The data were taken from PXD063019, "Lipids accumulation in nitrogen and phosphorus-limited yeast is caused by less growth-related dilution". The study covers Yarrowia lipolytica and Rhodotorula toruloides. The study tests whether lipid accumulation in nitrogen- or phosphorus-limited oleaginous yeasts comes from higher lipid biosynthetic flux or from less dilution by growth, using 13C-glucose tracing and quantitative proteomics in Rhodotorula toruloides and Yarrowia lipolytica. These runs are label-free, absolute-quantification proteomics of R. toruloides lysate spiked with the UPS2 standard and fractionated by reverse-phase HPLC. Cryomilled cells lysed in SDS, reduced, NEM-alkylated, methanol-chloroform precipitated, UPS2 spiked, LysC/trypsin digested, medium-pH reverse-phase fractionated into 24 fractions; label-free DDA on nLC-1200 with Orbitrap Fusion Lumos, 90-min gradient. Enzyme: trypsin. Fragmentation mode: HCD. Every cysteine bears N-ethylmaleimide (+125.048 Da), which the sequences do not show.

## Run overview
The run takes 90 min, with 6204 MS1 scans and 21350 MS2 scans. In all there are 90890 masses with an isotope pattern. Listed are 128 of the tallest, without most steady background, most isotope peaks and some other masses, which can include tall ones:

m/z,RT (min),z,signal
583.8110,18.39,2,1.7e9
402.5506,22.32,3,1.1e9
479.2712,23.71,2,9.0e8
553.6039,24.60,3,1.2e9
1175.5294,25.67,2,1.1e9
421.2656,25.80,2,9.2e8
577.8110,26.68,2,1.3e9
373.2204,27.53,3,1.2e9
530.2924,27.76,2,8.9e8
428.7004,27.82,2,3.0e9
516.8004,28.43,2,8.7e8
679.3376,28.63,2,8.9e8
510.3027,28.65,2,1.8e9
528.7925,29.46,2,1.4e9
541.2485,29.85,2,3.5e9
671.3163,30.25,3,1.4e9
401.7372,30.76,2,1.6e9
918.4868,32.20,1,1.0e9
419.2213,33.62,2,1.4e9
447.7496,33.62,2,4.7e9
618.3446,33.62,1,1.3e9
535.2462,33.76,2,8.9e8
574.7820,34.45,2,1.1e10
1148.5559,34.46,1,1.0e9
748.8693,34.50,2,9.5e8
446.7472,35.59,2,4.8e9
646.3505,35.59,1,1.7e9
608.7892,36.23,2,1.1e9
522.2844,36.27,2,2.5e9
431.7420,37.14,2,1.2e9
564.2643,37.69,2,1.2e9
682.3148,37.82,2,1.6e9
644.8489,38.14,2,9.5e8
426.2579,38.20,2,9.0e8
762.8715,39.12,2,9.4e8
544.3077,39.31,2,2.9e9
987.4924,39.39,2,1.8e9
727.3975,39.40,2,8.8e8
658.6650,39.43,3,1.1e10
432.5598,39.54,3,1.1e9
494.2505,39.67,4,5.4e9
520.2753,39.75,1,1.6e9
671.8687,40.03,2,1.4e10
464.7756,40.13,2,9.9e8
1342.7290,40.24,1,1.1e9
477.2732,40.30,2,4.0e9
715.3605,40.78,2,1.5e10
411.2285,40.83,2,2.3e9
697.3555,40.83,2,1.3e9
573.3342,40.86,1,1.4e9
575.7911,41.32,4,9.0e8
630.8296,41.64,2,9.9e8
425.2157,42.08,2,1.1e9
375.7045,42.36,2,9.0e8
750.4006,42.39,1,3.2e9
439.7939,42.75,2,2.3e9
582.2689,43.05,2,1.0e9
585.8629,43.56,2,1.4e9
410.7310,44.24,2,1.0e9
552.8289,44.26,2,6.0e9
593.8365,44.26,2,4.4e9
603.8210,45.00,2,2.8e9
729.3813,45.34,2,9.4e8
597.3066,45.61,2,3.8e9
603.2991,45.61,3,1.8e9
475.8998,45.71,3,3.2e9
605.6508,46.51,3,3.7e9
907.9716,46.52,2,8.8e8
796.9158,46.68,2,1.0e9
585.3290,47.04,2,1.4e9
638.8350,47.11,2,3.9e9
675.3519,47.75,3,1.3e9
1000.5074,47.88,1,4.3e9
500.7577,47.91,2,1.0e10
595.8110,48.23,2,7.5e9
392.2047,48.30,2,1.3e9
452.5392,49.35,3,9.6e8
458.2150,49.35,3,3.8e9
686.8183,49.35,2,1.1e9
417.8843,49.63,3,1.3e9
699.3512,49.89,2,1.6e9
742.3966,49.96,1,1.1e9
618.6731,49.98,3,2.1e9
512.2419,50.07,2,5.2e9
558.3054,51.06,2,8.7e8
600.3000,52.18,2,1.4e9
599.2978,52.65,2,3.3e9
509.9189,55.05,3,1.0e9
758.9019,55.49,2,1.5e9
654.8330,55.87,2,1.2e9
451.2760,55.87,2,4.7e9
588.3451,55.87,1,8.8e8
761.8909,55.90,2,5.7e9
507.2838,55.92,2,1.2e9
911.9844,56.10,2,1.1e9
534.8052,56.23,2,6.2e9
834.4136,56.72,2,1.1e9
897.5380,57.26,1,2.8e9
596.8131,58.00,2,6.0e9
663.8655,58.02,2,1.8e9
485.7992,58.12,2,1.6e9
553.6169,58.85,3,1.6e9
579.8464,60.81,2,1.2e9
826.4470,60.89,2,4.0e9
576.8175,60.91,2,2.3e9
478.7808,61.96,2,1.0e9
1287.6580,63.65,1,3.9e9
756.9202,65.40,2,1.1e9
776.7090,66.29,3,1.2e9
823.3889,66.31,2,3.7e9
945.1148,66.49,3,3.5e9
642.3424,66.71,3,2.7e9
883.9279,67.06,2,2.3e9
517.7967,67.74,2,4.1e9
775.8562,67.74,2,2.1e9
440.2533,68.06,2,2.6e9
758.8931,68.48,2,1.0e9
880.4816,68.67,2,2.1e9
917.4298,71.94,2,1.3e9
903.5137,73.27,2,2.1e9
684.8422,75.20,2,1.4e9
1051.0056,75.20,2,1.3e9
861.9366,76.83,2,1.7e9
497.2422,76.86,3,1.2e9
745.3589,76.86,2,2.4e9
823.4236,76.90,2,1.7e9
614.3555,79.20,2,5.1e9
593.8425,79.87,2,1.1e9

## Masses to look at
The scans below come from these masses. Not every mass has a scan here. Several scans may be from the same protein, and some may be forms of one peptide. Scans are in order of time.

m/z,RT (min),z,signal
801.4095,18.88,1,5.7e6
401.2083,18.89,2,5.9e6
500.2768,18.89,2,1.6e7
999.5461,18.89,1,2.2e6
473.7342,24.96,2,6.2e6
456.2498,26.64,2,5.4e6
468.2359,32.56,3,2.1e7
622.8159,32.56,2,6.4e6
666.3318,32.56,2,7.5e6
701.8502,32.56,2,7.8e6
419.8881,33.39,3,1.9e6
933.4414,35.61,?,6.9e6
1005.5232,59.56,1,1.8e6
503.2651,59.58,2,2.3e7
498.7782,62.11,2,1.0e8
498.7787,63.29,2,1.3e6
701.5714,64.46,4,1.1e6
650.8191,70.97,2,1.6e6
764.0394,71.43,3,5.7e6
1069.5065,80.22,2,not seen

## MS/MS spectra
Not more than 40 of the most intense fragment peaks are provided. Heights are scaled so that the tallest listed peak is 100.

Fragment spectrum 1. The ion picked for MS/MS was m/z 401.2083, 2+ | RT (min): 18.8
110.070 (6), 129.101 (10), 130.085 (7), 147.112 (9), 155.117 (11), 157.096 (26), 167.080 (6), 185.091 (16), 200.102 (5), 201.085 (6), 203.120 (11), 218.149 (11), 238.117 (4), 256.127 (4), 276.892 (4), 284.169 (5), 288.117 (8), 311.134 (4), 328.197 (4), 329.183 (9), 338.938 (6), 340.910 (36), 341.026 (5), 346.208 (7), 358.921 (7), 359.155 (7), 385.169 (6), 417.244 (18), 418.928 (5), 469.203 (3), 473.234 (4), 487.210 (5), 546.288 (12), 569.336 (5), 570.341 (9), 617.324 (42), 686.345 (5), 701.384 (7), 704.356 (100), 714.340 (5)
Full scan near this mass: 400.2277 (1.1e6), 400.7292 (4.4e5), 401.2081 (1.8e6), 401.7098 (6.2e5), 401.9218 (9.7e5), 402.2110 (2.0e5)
Likeliest peptide: PSAEAQAK (0.99)
Protein: Ribosome biogenesis protein NOP53 (FGENESH: predicted gene_2.540, A0A0K3CAE7)
Interpreted peaks:
  129.10 y1-H2O+
  130.09 y1-NH3+
  147.11 y1+
  157.10 a2+
  167.08 b2-H2O+
  185.09 b2+
  200.10 AQ internal
  201.09 AE internal
  218.15 y2+
  238.12 b3-H2O+
  256.13 b3+
  288.12 SAE internal
  328.20 y3-H2O+
  329.18 y3-NH3+
  346.21 y3+
  359.16 SAEA internal
  385.17 b4+
  417.24 y4+
  546.29 y5+
  617.32 y6+
  686.35 y7-H2O+
  704.36 y7+

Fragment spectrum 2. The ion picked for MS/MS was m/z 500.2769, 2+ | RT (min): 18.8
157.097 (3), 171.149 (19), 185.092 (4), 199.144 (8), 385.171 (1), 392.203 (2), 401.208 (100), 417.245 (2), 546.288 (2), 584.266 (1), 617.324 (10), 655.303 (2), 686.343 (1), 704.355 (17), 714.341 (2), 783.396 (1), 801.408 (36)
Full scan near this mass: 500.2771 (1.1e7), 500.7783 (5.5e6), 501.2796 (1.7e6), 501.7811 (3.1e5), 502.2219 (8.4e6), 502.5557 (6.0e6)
Compared with scan 1, this peptide measures about 198.14 Da heavier. The two peak together, so the shorter may have broken off the longer in the ion source. Recurring here: scan 1's y4+, y5+, y6+ and y7+.
Likeliest peptide: VVPSAEAQAK (0.99)
Protein: Ribosome biogenesis protein NOP53 (FGENESH: predicted gene_2.540, A0A0K3CAE7)
Interpreted peaks:
  157.10 PS-CO internal
  171.15 a2+
  185.09 PS internal
  199.14 b2+
  385.17 PSAE internal
  392.20 y8-H2O++
  401.21 y8++
  417.25 y4+
  546.29 y5+
  584.27 PSAEAQ internal
  617.32 y6+
  686.34 y7-H2O+
  704.36 y7+
  783.40 y8-H2O+
  801.41 y8+

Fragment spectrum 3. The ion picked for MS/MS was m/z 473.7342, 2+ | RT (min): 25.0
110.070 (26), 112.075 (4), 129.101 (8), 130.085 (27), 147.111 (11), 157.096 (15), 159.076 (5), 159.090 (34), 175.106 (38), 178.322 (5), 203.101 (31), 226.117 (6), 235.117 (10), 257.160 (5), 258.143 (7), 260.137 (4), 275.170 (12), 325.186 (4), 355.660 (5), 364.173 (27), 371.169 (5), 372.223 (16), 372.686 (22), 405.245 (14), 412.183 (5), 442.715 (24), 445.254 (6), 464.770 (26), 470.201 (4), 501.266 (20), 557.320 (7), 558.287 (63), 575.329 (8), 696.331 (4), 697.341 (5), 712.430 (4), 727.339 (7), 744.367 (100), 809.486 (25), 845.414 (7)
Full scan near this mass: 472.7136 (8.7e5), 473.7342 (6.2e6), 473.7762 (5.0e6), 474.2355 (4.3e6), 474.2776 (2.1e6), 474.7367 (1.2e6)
Likeliest peptide: TTWGPEQK (0.99)
Protein: RNA helicase (FGENESH: predicted gene_14.1, A0A0K3CQ33)
Interpreted peaks:
  129.10 y1-H2O+
  130.09 y1-NH3+
  147.11 y1+
  159.09 immonium W
  175.11 a2+
  203.10 b2+
  257.16 y2-H2O+
  258.14 y2-NH3+
  275.17 y2+
  364.17 y6-NH3++
  371.17 b3-H2O+
  372.69 y6++
  412.18 GPEQ internal
  470.20 WGPE internal
  501.27 y4+
  558.29 y5+
  727.34 y6-NH3+
  744.37 y6+
  845.41 y7+
Probable second peptide in the scan: HPLNIPQK, 2+, precursor 473.78. Ions: b2+ 235.12, y3+ 372.22, b5+ 575.33, y6+ 712.43, y7+ 809.49

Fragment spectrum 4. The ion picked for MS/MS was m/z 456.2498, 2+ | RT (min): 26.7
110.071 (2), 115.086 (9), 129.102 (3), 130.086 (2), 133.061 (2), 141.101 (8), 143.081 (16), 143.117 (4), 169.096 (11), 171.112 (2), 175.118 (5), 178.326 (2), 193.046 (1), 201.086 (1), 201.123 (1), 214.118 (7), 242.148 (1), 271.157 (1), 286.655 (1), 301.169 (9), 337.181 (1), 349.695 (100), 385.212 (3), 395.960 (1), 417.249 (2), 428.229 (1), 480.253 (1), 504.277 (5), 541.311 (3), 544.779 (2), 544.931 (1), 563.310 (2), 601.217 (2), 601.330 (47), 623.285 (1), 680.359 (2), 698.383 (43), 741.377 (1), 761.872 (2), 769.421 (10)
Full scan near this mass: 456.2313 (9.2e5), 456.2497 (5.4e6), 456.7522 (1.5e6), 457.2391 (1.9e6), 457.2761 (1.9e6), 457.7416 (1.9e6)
Likeliest peptide: AAAPPSIER (0.99)
Protein: Peroxidase (FGENESH: predicted gene_14.50, A0A0K3CLV3)
Interpreted peaks:
  115.09 a2+
  141.10 AP-CO internal
  143.08 b2+
  169.10 AP internal
  175.12 y1+
  201.12 SI internal
  214.12 b3+
  301.17 y5++
  349.70 y6++
  385.21 y7++
  417.25 y3+
  504.28 y4+
  601.33 y5+
  698.38 y6+
  769.42 y7+

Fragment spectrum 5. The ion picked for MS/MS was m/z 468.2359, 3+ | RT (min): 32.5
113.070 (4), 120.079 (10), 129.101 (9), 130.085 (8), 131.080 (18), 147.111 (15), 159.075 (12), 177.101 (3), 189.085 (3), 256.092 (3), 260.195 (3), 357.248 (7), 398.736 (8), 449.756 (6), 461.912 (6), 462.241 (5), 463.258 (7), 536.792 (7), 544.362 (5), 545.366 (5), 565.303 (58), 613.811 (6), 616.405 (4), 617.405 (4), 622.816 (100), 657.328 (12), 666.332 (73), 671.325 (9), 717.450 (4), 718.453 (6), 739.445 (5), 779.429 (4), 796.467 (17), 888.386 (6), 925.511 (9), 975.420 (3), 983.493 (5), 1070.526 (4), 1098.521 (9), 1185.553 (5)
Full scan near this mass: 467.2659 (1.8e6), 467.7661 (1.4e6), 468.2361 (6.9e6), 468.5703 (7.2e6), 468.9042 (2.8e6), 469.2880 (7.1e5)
Likeliest peptide: ASDGFEGPREPIK (0.60); or ASDGFEGPREPLK (0.35)
Protein: BY PROTMAP: gi|472581915|gb|EMS19623.1| kinesin family member 20/23 [Rhodosporidium toruloides NP11] gi|647394960|emb|CDR36196.1| RHTO0S01e16358g1_1 [Rhodosporidium toruloides] (FGENESH: predicted gene_1.748, A0A0K3C8F1)
Interpreted peaks for the first candidate:
  120.08 immonium F
  129.10 y1-H2O+
  130.09 y1-NH3+
  131.08 a2+
  147.11 y1+
  159.08 b2+
  256.09 b3-H2O+
  260.20 y2+
  357.25 y3+
  398.74 y7++
  463.26 y8++
  536.79 y9++
  565.30 y10++
  613.81 y11-H2O++
  622.82 y11++
  657.33 y12-H2O++
  666.33 y12++
  739.45 y6+
  796.47 y7+
  925.51 y8+

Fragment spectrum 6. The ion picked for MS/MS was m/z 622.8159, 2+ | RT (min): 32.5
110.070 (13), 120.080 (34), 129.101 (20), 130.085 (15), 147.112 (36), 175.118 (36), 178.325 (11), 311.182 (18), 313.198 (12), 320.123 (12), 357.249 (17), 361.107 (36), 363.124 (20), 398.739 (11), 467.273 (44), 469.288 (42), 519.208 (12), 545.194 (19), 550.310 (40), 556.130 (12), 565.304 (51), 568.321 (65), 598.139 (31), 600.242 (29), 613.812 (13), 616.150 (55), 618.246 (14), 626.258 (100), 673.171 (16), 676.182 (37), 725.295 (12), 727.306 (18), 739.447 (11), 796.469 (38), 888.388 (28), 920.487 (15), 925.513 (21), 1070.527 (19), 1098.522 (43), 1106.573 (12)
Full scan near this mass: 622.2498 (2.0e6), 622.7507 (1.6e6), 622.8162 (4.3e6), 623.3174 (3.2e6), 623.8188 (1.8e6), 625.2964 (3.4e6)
Likeliest peptide: DGFEGPREPIK (0.50); or DGFEGPREPLK (0.50)
Protein: BY PROTMAP: gi|472581915|gb|EMS19623.1| kinesin family member 20/23 [Rhodosporidium toruloides NP11] gi|647394960|emb|CDR36196.1| RHTO0S01e16358g1_1 [Rhodosporidium toruloides] (FGENESH: predicted gene_1.748, A0A0K3C8F1)
Interpreted peaks for the first candidate:
  120.08 immonium F
  129.10 y1-H2O+
  130.09 y1-NH3+
  147.11 y1+
  311.18 GPR internal
  320.12 b3+
  357.25 y3+
  398.74 y7++
  565.30 y10++
  613.81 parent-H2O++
  739.45 y6+
  796.47 y7+
  888.39 b8+
  925.51 y8+
  1070.53 a10+
  1098.52 b10+

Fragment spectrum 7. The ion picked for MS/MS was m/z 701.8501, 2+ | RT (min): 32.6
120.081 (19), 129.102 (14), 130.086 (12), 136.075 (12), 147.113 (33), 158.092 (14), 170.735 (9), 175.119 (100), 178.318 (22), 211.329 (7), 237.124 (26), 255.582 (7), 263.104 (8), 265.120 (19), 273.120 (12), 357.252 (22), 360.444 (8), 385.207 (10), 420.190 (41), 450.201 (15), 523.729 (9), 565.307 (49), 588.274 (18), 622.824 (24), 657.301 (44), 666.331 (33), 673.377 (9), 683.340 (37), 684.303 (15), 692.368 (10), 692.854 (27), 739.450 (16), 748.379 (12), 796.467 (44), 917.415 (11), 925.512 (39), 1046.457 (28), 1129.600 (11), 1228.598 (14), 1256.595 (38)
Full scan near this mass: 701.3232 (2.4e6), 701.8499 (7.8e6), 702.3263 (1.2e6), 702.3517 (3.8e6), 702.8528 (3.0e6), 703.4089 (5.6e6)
Likeliest peptide: ASDGFEGPREPIK (0.60); or ASDGFEGPREPLK (0.35)
Protein: BY PROTMAP: gi|472581915|gb|EMS19623.1| kinesin family member 20/23 [Rhodosporidium toruloides NP11] gi|647394960|emb|CDR36196.1| RHTO0S01e16358g1_1 [Rhodosporidium toruloides] (FGENESH: predicted gene_1.748, A0A0K3C8F1)
Interpreted peaks for the first candidate:
  120.08 immonium F
  129.10 y1-H2O+
  130.09 y1-NH3+
  147.11 y1+
  357.25 y3+
  450.20 b9-H2O++
  523.73 b10++
  565.31 y10++
  622.82 y11++
  666.33 y12++
  692.85 parent-H2O++
  739.45 y6+
  796.47 y7+
  917.42 b9+
  925.51 y8+
  1046.46 b10+
  1129.60 y10+
  1228.60 a12+
  1256.60 b12+

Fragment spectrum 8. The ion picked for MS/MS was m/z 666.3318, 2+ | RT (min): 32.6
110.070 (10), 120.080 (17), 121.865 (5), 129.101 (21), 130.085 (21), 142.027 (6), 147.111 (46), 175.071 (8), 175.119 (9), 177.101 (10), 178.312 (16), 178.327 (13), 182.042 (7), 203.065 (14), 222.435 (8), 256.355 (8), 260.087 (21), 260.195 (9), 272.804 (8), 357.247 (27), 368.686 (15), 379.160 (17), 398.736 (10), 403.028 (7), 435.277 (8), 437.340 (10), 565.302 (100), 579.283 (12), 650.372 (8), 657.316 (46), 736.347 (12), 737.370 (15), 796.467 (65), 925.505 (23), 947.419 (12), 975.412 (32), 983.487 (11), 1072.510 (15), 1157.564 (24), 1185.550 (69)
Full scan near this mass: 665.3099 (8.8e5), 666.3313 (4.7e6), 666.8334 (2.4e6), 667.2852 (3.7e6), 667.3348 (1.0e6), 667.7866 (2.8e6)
Likeliest peptide: SDGFEGPREPIK (0.50); or SDGFEGPREPLK (0.50)
Protein: BY PROTMAP: gi|472581915|gb|EMS19623.1| kinesin family member 20/23 [Rhodosporidium toruloides NP11] gi|647394960|emb|CDR36196.1| RHTO0S01e16358g1_1 [Rhodosporidium toruloides] (FGENESH: predicted gene_1.748, A0A0K3C8F1)
Interpreted peaks for the first candidate:
  120.08 immonium F
  129.10 y1-H2O+
  130.09 y1-NH3+
  147.11 y1+
  175.07 a2+
  203.07 b2+
  260.09 b3+
  260.20 y2+
  357.25 y3+
  398.74 y7++
  565.30 y10++
  796.47 y7+
  925.51 y8+
  947.42 a9+
  975.41 b9+
  1185.55 b11+

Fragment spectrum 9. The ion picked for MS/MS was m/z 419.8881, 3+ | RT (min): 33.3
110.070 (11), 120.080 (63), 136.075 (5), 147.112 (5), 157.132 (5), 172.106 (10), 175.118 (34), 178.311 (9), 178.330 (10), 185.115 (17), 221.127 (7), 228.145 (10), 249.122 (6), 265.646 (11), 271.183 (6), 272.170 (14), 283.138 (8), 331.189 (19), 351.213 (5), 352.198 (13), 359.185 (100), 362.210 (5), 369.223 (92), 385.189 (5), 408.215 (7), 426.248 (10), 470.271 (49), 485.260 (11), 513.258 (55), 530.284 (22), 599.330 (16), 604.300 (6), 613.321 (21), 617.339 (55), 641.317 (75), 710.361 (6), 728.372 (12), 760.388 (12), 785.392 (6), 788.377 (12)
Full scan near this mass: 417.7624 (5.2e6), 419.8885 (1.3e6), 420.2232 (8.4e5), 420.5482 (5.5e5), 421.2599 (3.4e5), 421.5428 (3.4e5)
Likeliest peptide: RAMPGQFTPPR (0.99)
Protein: BY PROTMAP: gi|472581915|gb|EMS19623.1| kinesin family member 20/23 [Rhodosporidium toruloides NP11] gi|647394960|emb|CDR36196.1| RHTO0S01e16358g1_1 [Rhodosporidium toruloides] (FGENESH: predicted gene_1.748, A0A0K3C8F1)
Interpreted peaks:
  120.08 immonium F
  175.12 y1+
  185.12 y3++
  221.13 FT-CO internal
  228.15 b2+
  249.12 FT internal
  272.17 y2+
  283.14 PGQ internal
  331.19 a3+
  351.21 y3-H2O+
  352.20 y3-NH3+
  359.19 b3+
  369.22 y3+
  470.27 y4+
  485.26 a5+
  513.26 b5+
  599.33 y5-H2O+
  613.32 a6+
  617.34 y5+
  641.32 b6+
  728.37 y6-NH3+
  760.39 a7+
  785.39 y7-NH3+
  788.38 b7+

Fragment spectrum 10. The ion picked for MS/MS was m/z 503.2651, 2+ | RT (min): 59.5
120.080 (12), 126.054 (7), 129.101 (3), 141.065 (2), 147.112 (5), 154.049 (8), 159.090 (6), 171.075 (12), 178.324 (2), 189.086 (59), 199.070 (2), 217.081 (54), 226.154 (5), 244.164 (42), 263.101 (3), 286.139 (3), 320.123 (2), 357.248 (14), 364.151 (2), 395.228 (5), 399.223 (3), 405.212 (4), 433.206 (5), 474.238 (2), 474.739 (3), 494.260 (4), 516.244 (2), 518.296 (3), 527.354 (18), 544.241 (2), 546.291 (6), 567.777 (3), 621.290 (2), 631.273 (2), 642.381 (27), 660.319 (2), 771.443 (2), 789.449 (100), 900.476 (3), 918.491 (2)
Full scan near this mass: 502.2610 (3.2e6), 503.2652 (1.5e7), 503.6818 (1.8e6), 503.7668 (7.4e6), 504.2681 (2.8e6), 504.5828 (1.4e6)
Likeliest peptide: SEFDGILPK (0.99)
Protein: Mannosyltransferase (Rt10032_c02g0885, A0A511K936)
Interpreted peaks:
  120.08 immonium F
  129.10 y1-H2O+
  147.11 y1+
  189.09 a2+
  199.07 b2-H2O+
  217.08 b2+
  226.15 y2-H2O+
  244.16 y2+
  263.10 FD internal
  286.14 DGI internal
  320.12 FDG internal
  357.25 y3+
  364.15 b3+
  395.23 y7++
  399.22 DGIL internal
  433.21 FDGI internal
  494.26 parent-H2O++
  527.35 y5+
  631.27 b6-H2O+
  642.38 y6+
  771.44 y7-H2O+
  789.45 y7+
  900.48 y8-H2O+
  918.49 y8+

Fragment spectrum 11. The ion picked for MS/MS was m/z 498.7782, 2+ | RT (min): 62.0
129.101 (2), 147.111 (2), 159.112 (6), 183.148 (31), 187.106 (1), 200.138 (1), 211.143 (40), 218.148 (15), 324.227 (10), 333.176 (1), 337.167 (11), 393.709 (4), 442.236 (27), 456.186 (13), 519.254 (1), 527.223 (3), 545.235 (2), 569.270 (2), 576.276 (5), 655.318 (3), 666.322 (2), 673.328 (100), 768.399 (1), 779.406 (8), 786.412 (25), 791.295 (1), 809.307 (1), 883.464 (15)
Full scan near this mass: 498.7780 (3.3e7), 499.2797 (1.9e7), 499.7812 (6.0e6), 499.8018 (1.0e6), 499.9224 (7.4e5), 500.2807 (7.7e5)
Likeliest peptide: LPLPGWDAK (0.99)
Protein: Mannosyltransferase (Rt10032_c02g0885, A0A511K936)
Interpreted peaks:
  129.10 y1-H2O+
  147.11 y1+
  183.15 a2+
  200.14 y2-H2O+
  211.14 b2+
  218.15 y2+
  324.23 b3+
  333.18 y3+
  337.17 y6++
  393.71 y7++
  442.24 y8++
  456.19 PGWD internal
  519.25 y4+
  527.22 PGWDA internal
  576.28 y5+
  655.32 y6-H2O+
  666.32 PLPGWD internal
  673.33 y6+
  768.40 y7-H2O+
  779.41 b7+
  786.41 y7+
  883.46 y8+

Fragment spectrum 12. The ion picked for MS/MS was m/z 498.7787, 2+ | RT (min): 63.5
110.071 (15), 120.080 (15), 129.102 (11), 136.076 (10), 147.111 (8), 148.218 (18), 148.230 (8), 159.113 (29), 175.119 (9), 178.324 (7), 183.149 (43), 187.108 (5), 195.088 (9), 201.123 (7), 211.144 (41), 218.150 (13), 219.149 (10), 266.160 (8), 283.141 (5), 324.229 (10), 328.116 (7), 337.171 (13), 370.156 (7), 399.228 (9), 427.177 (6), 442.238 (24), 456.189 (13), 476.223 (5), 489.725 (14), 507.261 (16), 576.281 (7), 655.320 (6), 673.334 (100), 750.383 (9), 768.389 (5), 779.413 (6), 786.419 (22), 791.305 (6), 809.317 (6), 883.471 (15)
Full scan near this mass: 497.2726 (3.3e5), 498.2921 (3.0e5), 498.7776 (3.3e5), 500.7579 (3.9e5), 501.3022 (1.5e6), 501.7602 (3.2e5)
Same precursor as scan 11. Recurring here: that scan's y1+, y2+, y5+, y6+, y6++, y7+, y8+ and y8++.
Likeliest peptide: LPLPGWDAK (0.99)
Protein: Mannosyltransferase (Rt10032_c02g0885, A0A511K936)
Interpreted peaks:
  129.10 y1-H2O+
  147.11 y1+
  183.15 a2+
  201.12 y2-NH3+
  211.14 b2+
  218.15 y2+
  324.23 b3+
  337.17 y6++
  442.24 y8++
  456.19 PGWD internal
  576.28 y5+
  655.32 y6-H2O+
  673.33 y6+
  779.41 b7+
  786.42 y7+
  883.47 y8+

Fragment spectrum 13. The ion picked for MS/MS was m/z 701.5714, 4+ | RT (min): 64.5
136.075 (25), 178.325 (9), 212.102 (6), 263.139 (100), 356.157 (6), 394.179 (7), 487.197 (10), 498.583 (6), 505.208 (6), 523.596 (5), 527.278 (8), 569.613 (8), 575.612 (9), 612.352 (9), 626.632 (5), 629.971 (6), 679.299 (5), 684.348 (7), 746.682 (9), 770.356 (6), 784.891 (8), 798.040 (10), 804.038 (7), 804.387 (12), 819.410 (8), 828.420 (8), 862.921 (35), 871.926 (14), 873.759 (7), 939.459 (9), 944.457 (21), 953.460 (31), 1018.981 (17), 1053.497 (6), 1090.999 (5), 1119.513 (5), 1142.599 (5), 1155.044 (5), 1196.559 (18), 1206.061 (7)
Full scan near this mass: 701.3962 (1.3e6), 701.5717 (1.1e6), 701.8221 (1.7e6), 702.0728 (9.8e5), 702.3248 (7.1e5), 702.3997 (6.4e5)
Likeliest peptide: HDWTIHRPVPAGSGGSSYMSGGATMPF (0.90)
Protein: Holocytochrome c-type synthase (Rt10032_c03g1545, A0A511KAX1)
Interpreted peaks:
  136.08 immonium Y
  263.14 y2+
  394.18 y3+
  523.60 b15+++
  684.35 b12++
  746.68 b22+++
  770.36 b23+++
  784.89 b15++
  804.04 b24+++
  819.41 b16-H2O++
  828.42 b16++
  862.92 b17-H2O++
  871.93 b17++
  944.46 b18-H2O++
  953.46 b18++
  1018.98 b19++
  1053.50 b20-H2O++
  1091.00 b21++
  1119.51 b22++
  1142.60 b9+
  1155.04 b23++
  1196.56 b24-H2O++

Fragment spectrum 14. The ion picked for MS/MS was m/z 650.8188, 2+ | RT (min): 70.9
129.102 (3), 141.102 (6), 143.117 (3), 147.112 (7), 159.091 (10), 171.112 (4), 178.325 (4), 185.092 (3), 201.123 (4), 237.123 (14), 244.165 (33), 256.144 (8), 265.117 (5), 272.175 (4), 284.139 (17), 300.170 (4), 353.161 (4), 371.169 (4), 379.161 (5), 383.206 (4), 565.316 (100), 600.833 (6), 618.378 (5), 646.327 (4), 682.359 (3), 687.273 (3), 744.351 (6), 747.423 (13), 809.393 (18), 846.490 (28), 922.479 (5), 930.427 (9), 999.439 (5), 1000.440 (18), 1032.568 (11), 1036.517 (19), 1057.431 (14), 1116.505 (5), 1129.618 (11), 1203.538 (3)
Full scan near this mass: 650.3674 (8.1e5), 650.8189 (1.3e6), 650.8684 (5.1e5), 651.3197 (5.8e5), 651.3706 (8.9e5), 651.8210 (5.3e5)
Likeliest peptide: TYNIYDLGWR (0.90)
Protein: Palmitoyltransferase (RHTO0S_12e05446g, A0A061B9C5)
Interpreted peaks:
  159.09 immonium W
  237.12 a2+
  265.12 b2+
  379.16 b3+
  646.33 y5+
  809.39 y6+
  922.48 y7+
  1036.52 y8+
Probable second peptide in the scan: VAPWVEGTSLLK, 2+, precursor 650.37. Ions: y1+ 147.11, b2+ 171.11, y6+ 618.38, b6+ 682.36, y7+ 747.42, y8+ 846.49, y9+ 1032.57, y10+ 1129.62

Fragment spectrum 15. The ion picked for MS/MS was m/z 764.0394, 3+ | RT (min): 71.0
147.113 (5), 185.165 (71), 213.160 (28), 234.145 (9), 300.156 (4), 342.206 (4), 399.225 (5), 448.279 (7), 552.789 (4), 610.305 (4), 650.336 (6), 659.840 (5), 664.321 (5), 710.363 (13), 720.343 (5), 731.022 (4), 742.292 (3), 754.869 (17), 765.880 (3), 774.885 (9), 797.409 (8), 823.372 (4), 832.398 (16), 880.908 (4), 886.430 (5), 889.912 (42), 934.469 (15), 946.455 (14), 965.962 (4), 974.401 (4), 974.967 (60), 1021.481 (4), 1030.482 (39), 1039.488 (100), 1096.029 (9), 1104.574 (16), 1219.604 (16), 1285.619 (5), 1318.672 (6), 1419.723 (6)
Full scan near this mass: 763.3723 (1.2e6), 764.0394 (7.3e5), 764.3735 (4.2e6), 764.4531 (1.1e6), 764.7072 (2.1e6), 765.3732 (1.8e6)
Likeliest peptide: VIEGLDDETVDGLHFSDTISK (0.99)
Protein: FGENESH: predicted gene_4.100 protein (FGENESH: predicted gene_4.100, A0A0K3CC39)
Interpreted peaks:
  147.11 y1+
  185.17 a2+
  213.16 b2+
  234.15 y2+
  300.16 IEG internal
  342.21 b3+
  399.23 b4+
  448.28 y4+
  552.79 y10++
  610.31 y11++
  650.34 y6+
  659.84 y12++
  710.36 y13++
  731.02 y20+++
  765.88 y14-H2O++
  774.89 y14++
  797.41 y7+
  832.40 y15++
  880.91 y16-H2O++
  889.91 y16++
  934.47 y8+
  946.46 y17++
  965.96 y18-H2O++
  974.97 y18++
  1030.48 y19-H2O++
  1039.49 y19++
  1096.03 y20++
  1104.57 y10+
  1219.60 y11+
  1318.67 y12+
  1419.72 y13+

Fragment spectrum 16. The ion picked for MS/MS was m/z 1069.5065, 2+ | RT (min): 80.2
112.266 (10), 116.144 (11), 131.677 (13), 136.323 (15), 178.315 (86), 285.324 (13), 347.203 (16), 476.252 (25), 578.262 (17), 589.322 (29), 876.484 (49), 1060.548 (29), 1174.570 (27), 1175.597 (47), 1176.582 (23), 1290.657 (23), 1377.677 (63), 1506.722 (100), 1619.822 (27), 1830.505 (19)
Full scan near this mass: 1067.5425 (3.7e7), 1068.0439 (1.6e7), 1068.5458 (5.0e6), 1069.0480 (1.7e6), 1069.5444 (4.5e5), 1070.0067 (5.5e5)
Likeliest peptide: GDGTSTIESDDALSSIIEATR (0.90)
Protein: Proteophosphoglycan 5 (FGENESH: predicted gene_1.325, A0A0K3C4D8)
Interpreted peaks:
  347.20 y3+
  476.25 y4+
  589.32 y5+
  876.48 y8+
  1290.66 y12+
  1377.68 y13+
  1506.72 y14+
  1619.82 y15+

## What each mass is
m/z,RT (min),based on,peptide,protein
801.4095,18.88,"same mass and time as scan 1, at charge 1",PSAEAQAK,Ribosome biogenesis protein NOP53 (A0A0K3CAE7)
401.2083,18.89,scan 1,PSAEAQAK,Ribosome biogenesis protein NOP53 (A0A0K3CAE7)
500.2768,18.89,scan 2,VVPSAEAQAK,Ribosome biogenesis protein NOP53 (A0A0K3CAE7)
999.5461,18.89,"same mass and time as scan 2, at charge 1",VVPSAEAQAK,Ribosome biogenesis protein NOP53 (A0A0K3CAE7)
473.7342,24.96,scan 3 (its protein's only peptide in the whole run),TTWGPEQK,RNA helicase (A0A0K3CQ33) (rests on one peptide)
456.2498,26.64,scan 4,AAAPPSIER,Peroxidase (A0A0K3CLV3)
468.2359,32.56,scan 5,ASDGFEGPREPIK (I or L uncertain),BY PROTMAP: gi|472581915|gb|EMS19623.1| kinesin family member 20/23 [Rhodosporidium toruloides NP11] gi|647394960|emb|CDR36196.1| RHTO0S01e16358g1_1 [Rhodosporidium toruloides] (A0A0K3C8F1)
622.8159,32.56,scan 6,DGFEGPREPIK (I or L uncertain),BY PROTMAP: gi|472581915|gb|EMS19623.1| kinesin family member 20/23 [Rhodosporidium toruloides NP11] gi|647394960|emb|CDR36196.1| RHTO0S01e16358g1_1 [Rhodosporidium toruloides] (A0A0K3C8F1)
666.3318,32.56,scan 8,SDGFEGPREPIK (I or L uncertain),BY PROTMAP: gi|472581915|gb|EMS19623.1| kinesin family member 20/23 [Rhodosporidium toruloides NP11] gi|647394960|emb|CDR36196.1| RHTO0S01e16358g1_1 [Rhodosporidium toruloides] (A0A0K3C8F1)
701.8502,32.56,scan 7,ASDGFEGPREPIK (I or L uncertain),BY PROTMAP: gi|472581915|gb|EMS19623.1| kinesin family member 20/23 [Rhodosporidium toruloides NP11] gi|647394960|emb|CDR36196.1| RHTO0S01e16358g1_1 [Rhodosporidium toruloides] (A0A0K3C8F1)
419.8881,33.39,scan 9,RAMPGQFTPPR,BY PROTMAP: gi|472581915|gb|EMS19623.1| kinesin family member 20/23 [Rhodosporidium toruloides NP11] gi|647394960|emb|CDR36196.1| RHTO0S01e16358g1_1 [Rhodosporidium toruloides] (A0A0K3C8F1)
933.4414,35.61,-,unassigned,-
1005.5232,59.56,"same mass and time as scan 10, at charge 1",SEFDGILPK,Mannosyltransferase (A0A511K936)
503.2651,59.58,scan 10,SEFDGILPK,Mannosyltransferase (A0A511K936)
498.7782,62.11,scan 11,LPLPGWDAK,Mannosyltransferase (A0A511K936)
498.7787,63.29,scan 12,LPLPGWDAK,Mannosyltransferase (A0A511K936)
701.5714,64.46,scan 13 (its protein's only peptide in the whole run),HDWTIHRPVPAGSGGSSYMSGGATMPF,Holocytochrome c-type synthase (A0A511KAX1) (rests on one peptide)
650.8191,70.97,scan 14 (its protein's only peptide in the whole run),TYNIYDLGWR,Palmitoyltransferase (A0A061B9C5) (rests on one peptide)
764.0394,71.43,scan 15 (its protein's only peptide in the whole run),VIEGLDDETVDGLHFSDTISK,FGENESH: predicted gene_4.100 protein (A0A0K3CC39) (rests on one peptide)
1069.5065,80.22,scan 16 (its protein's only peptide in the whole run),GDGTSTIESDDALSSIIEATR,Proteophosphoglycan 5 (A0A0K3C4D8) (rests on one peptide)

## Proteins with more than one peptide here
- Scans 1 and 2: 2 peptides of Ribosome biogenesis protein NOP53 (FGENESH: predicted gene_2.540, A0A0K3CAE7). These scans cover residues 83-92 of its 436 residues.
- Scans 5, 6, 7, 8 and 9: 4 peptides of BY PROTMAP: gi|472581915|gb|EMS19623.1| kinesin family member 20/23 [Rhodosporidium toruloides NP11] gi|647394960|emb|CDR36196.1| RHTO0S01e16358g1_1 [Rhodosporidium toruloides] (FGENESH: predicted gene_1.748, A0A0K3C8F1). These scans cover residues 157-169 and 357-367 of its 1084 residues.
- Scans 10, 11 and 12: 2 peptides of Mannosyltransferase (Rt10032_c02g0885, A0A511K936). These scans cover residues 566-574 and 667-675 of its 697 residues.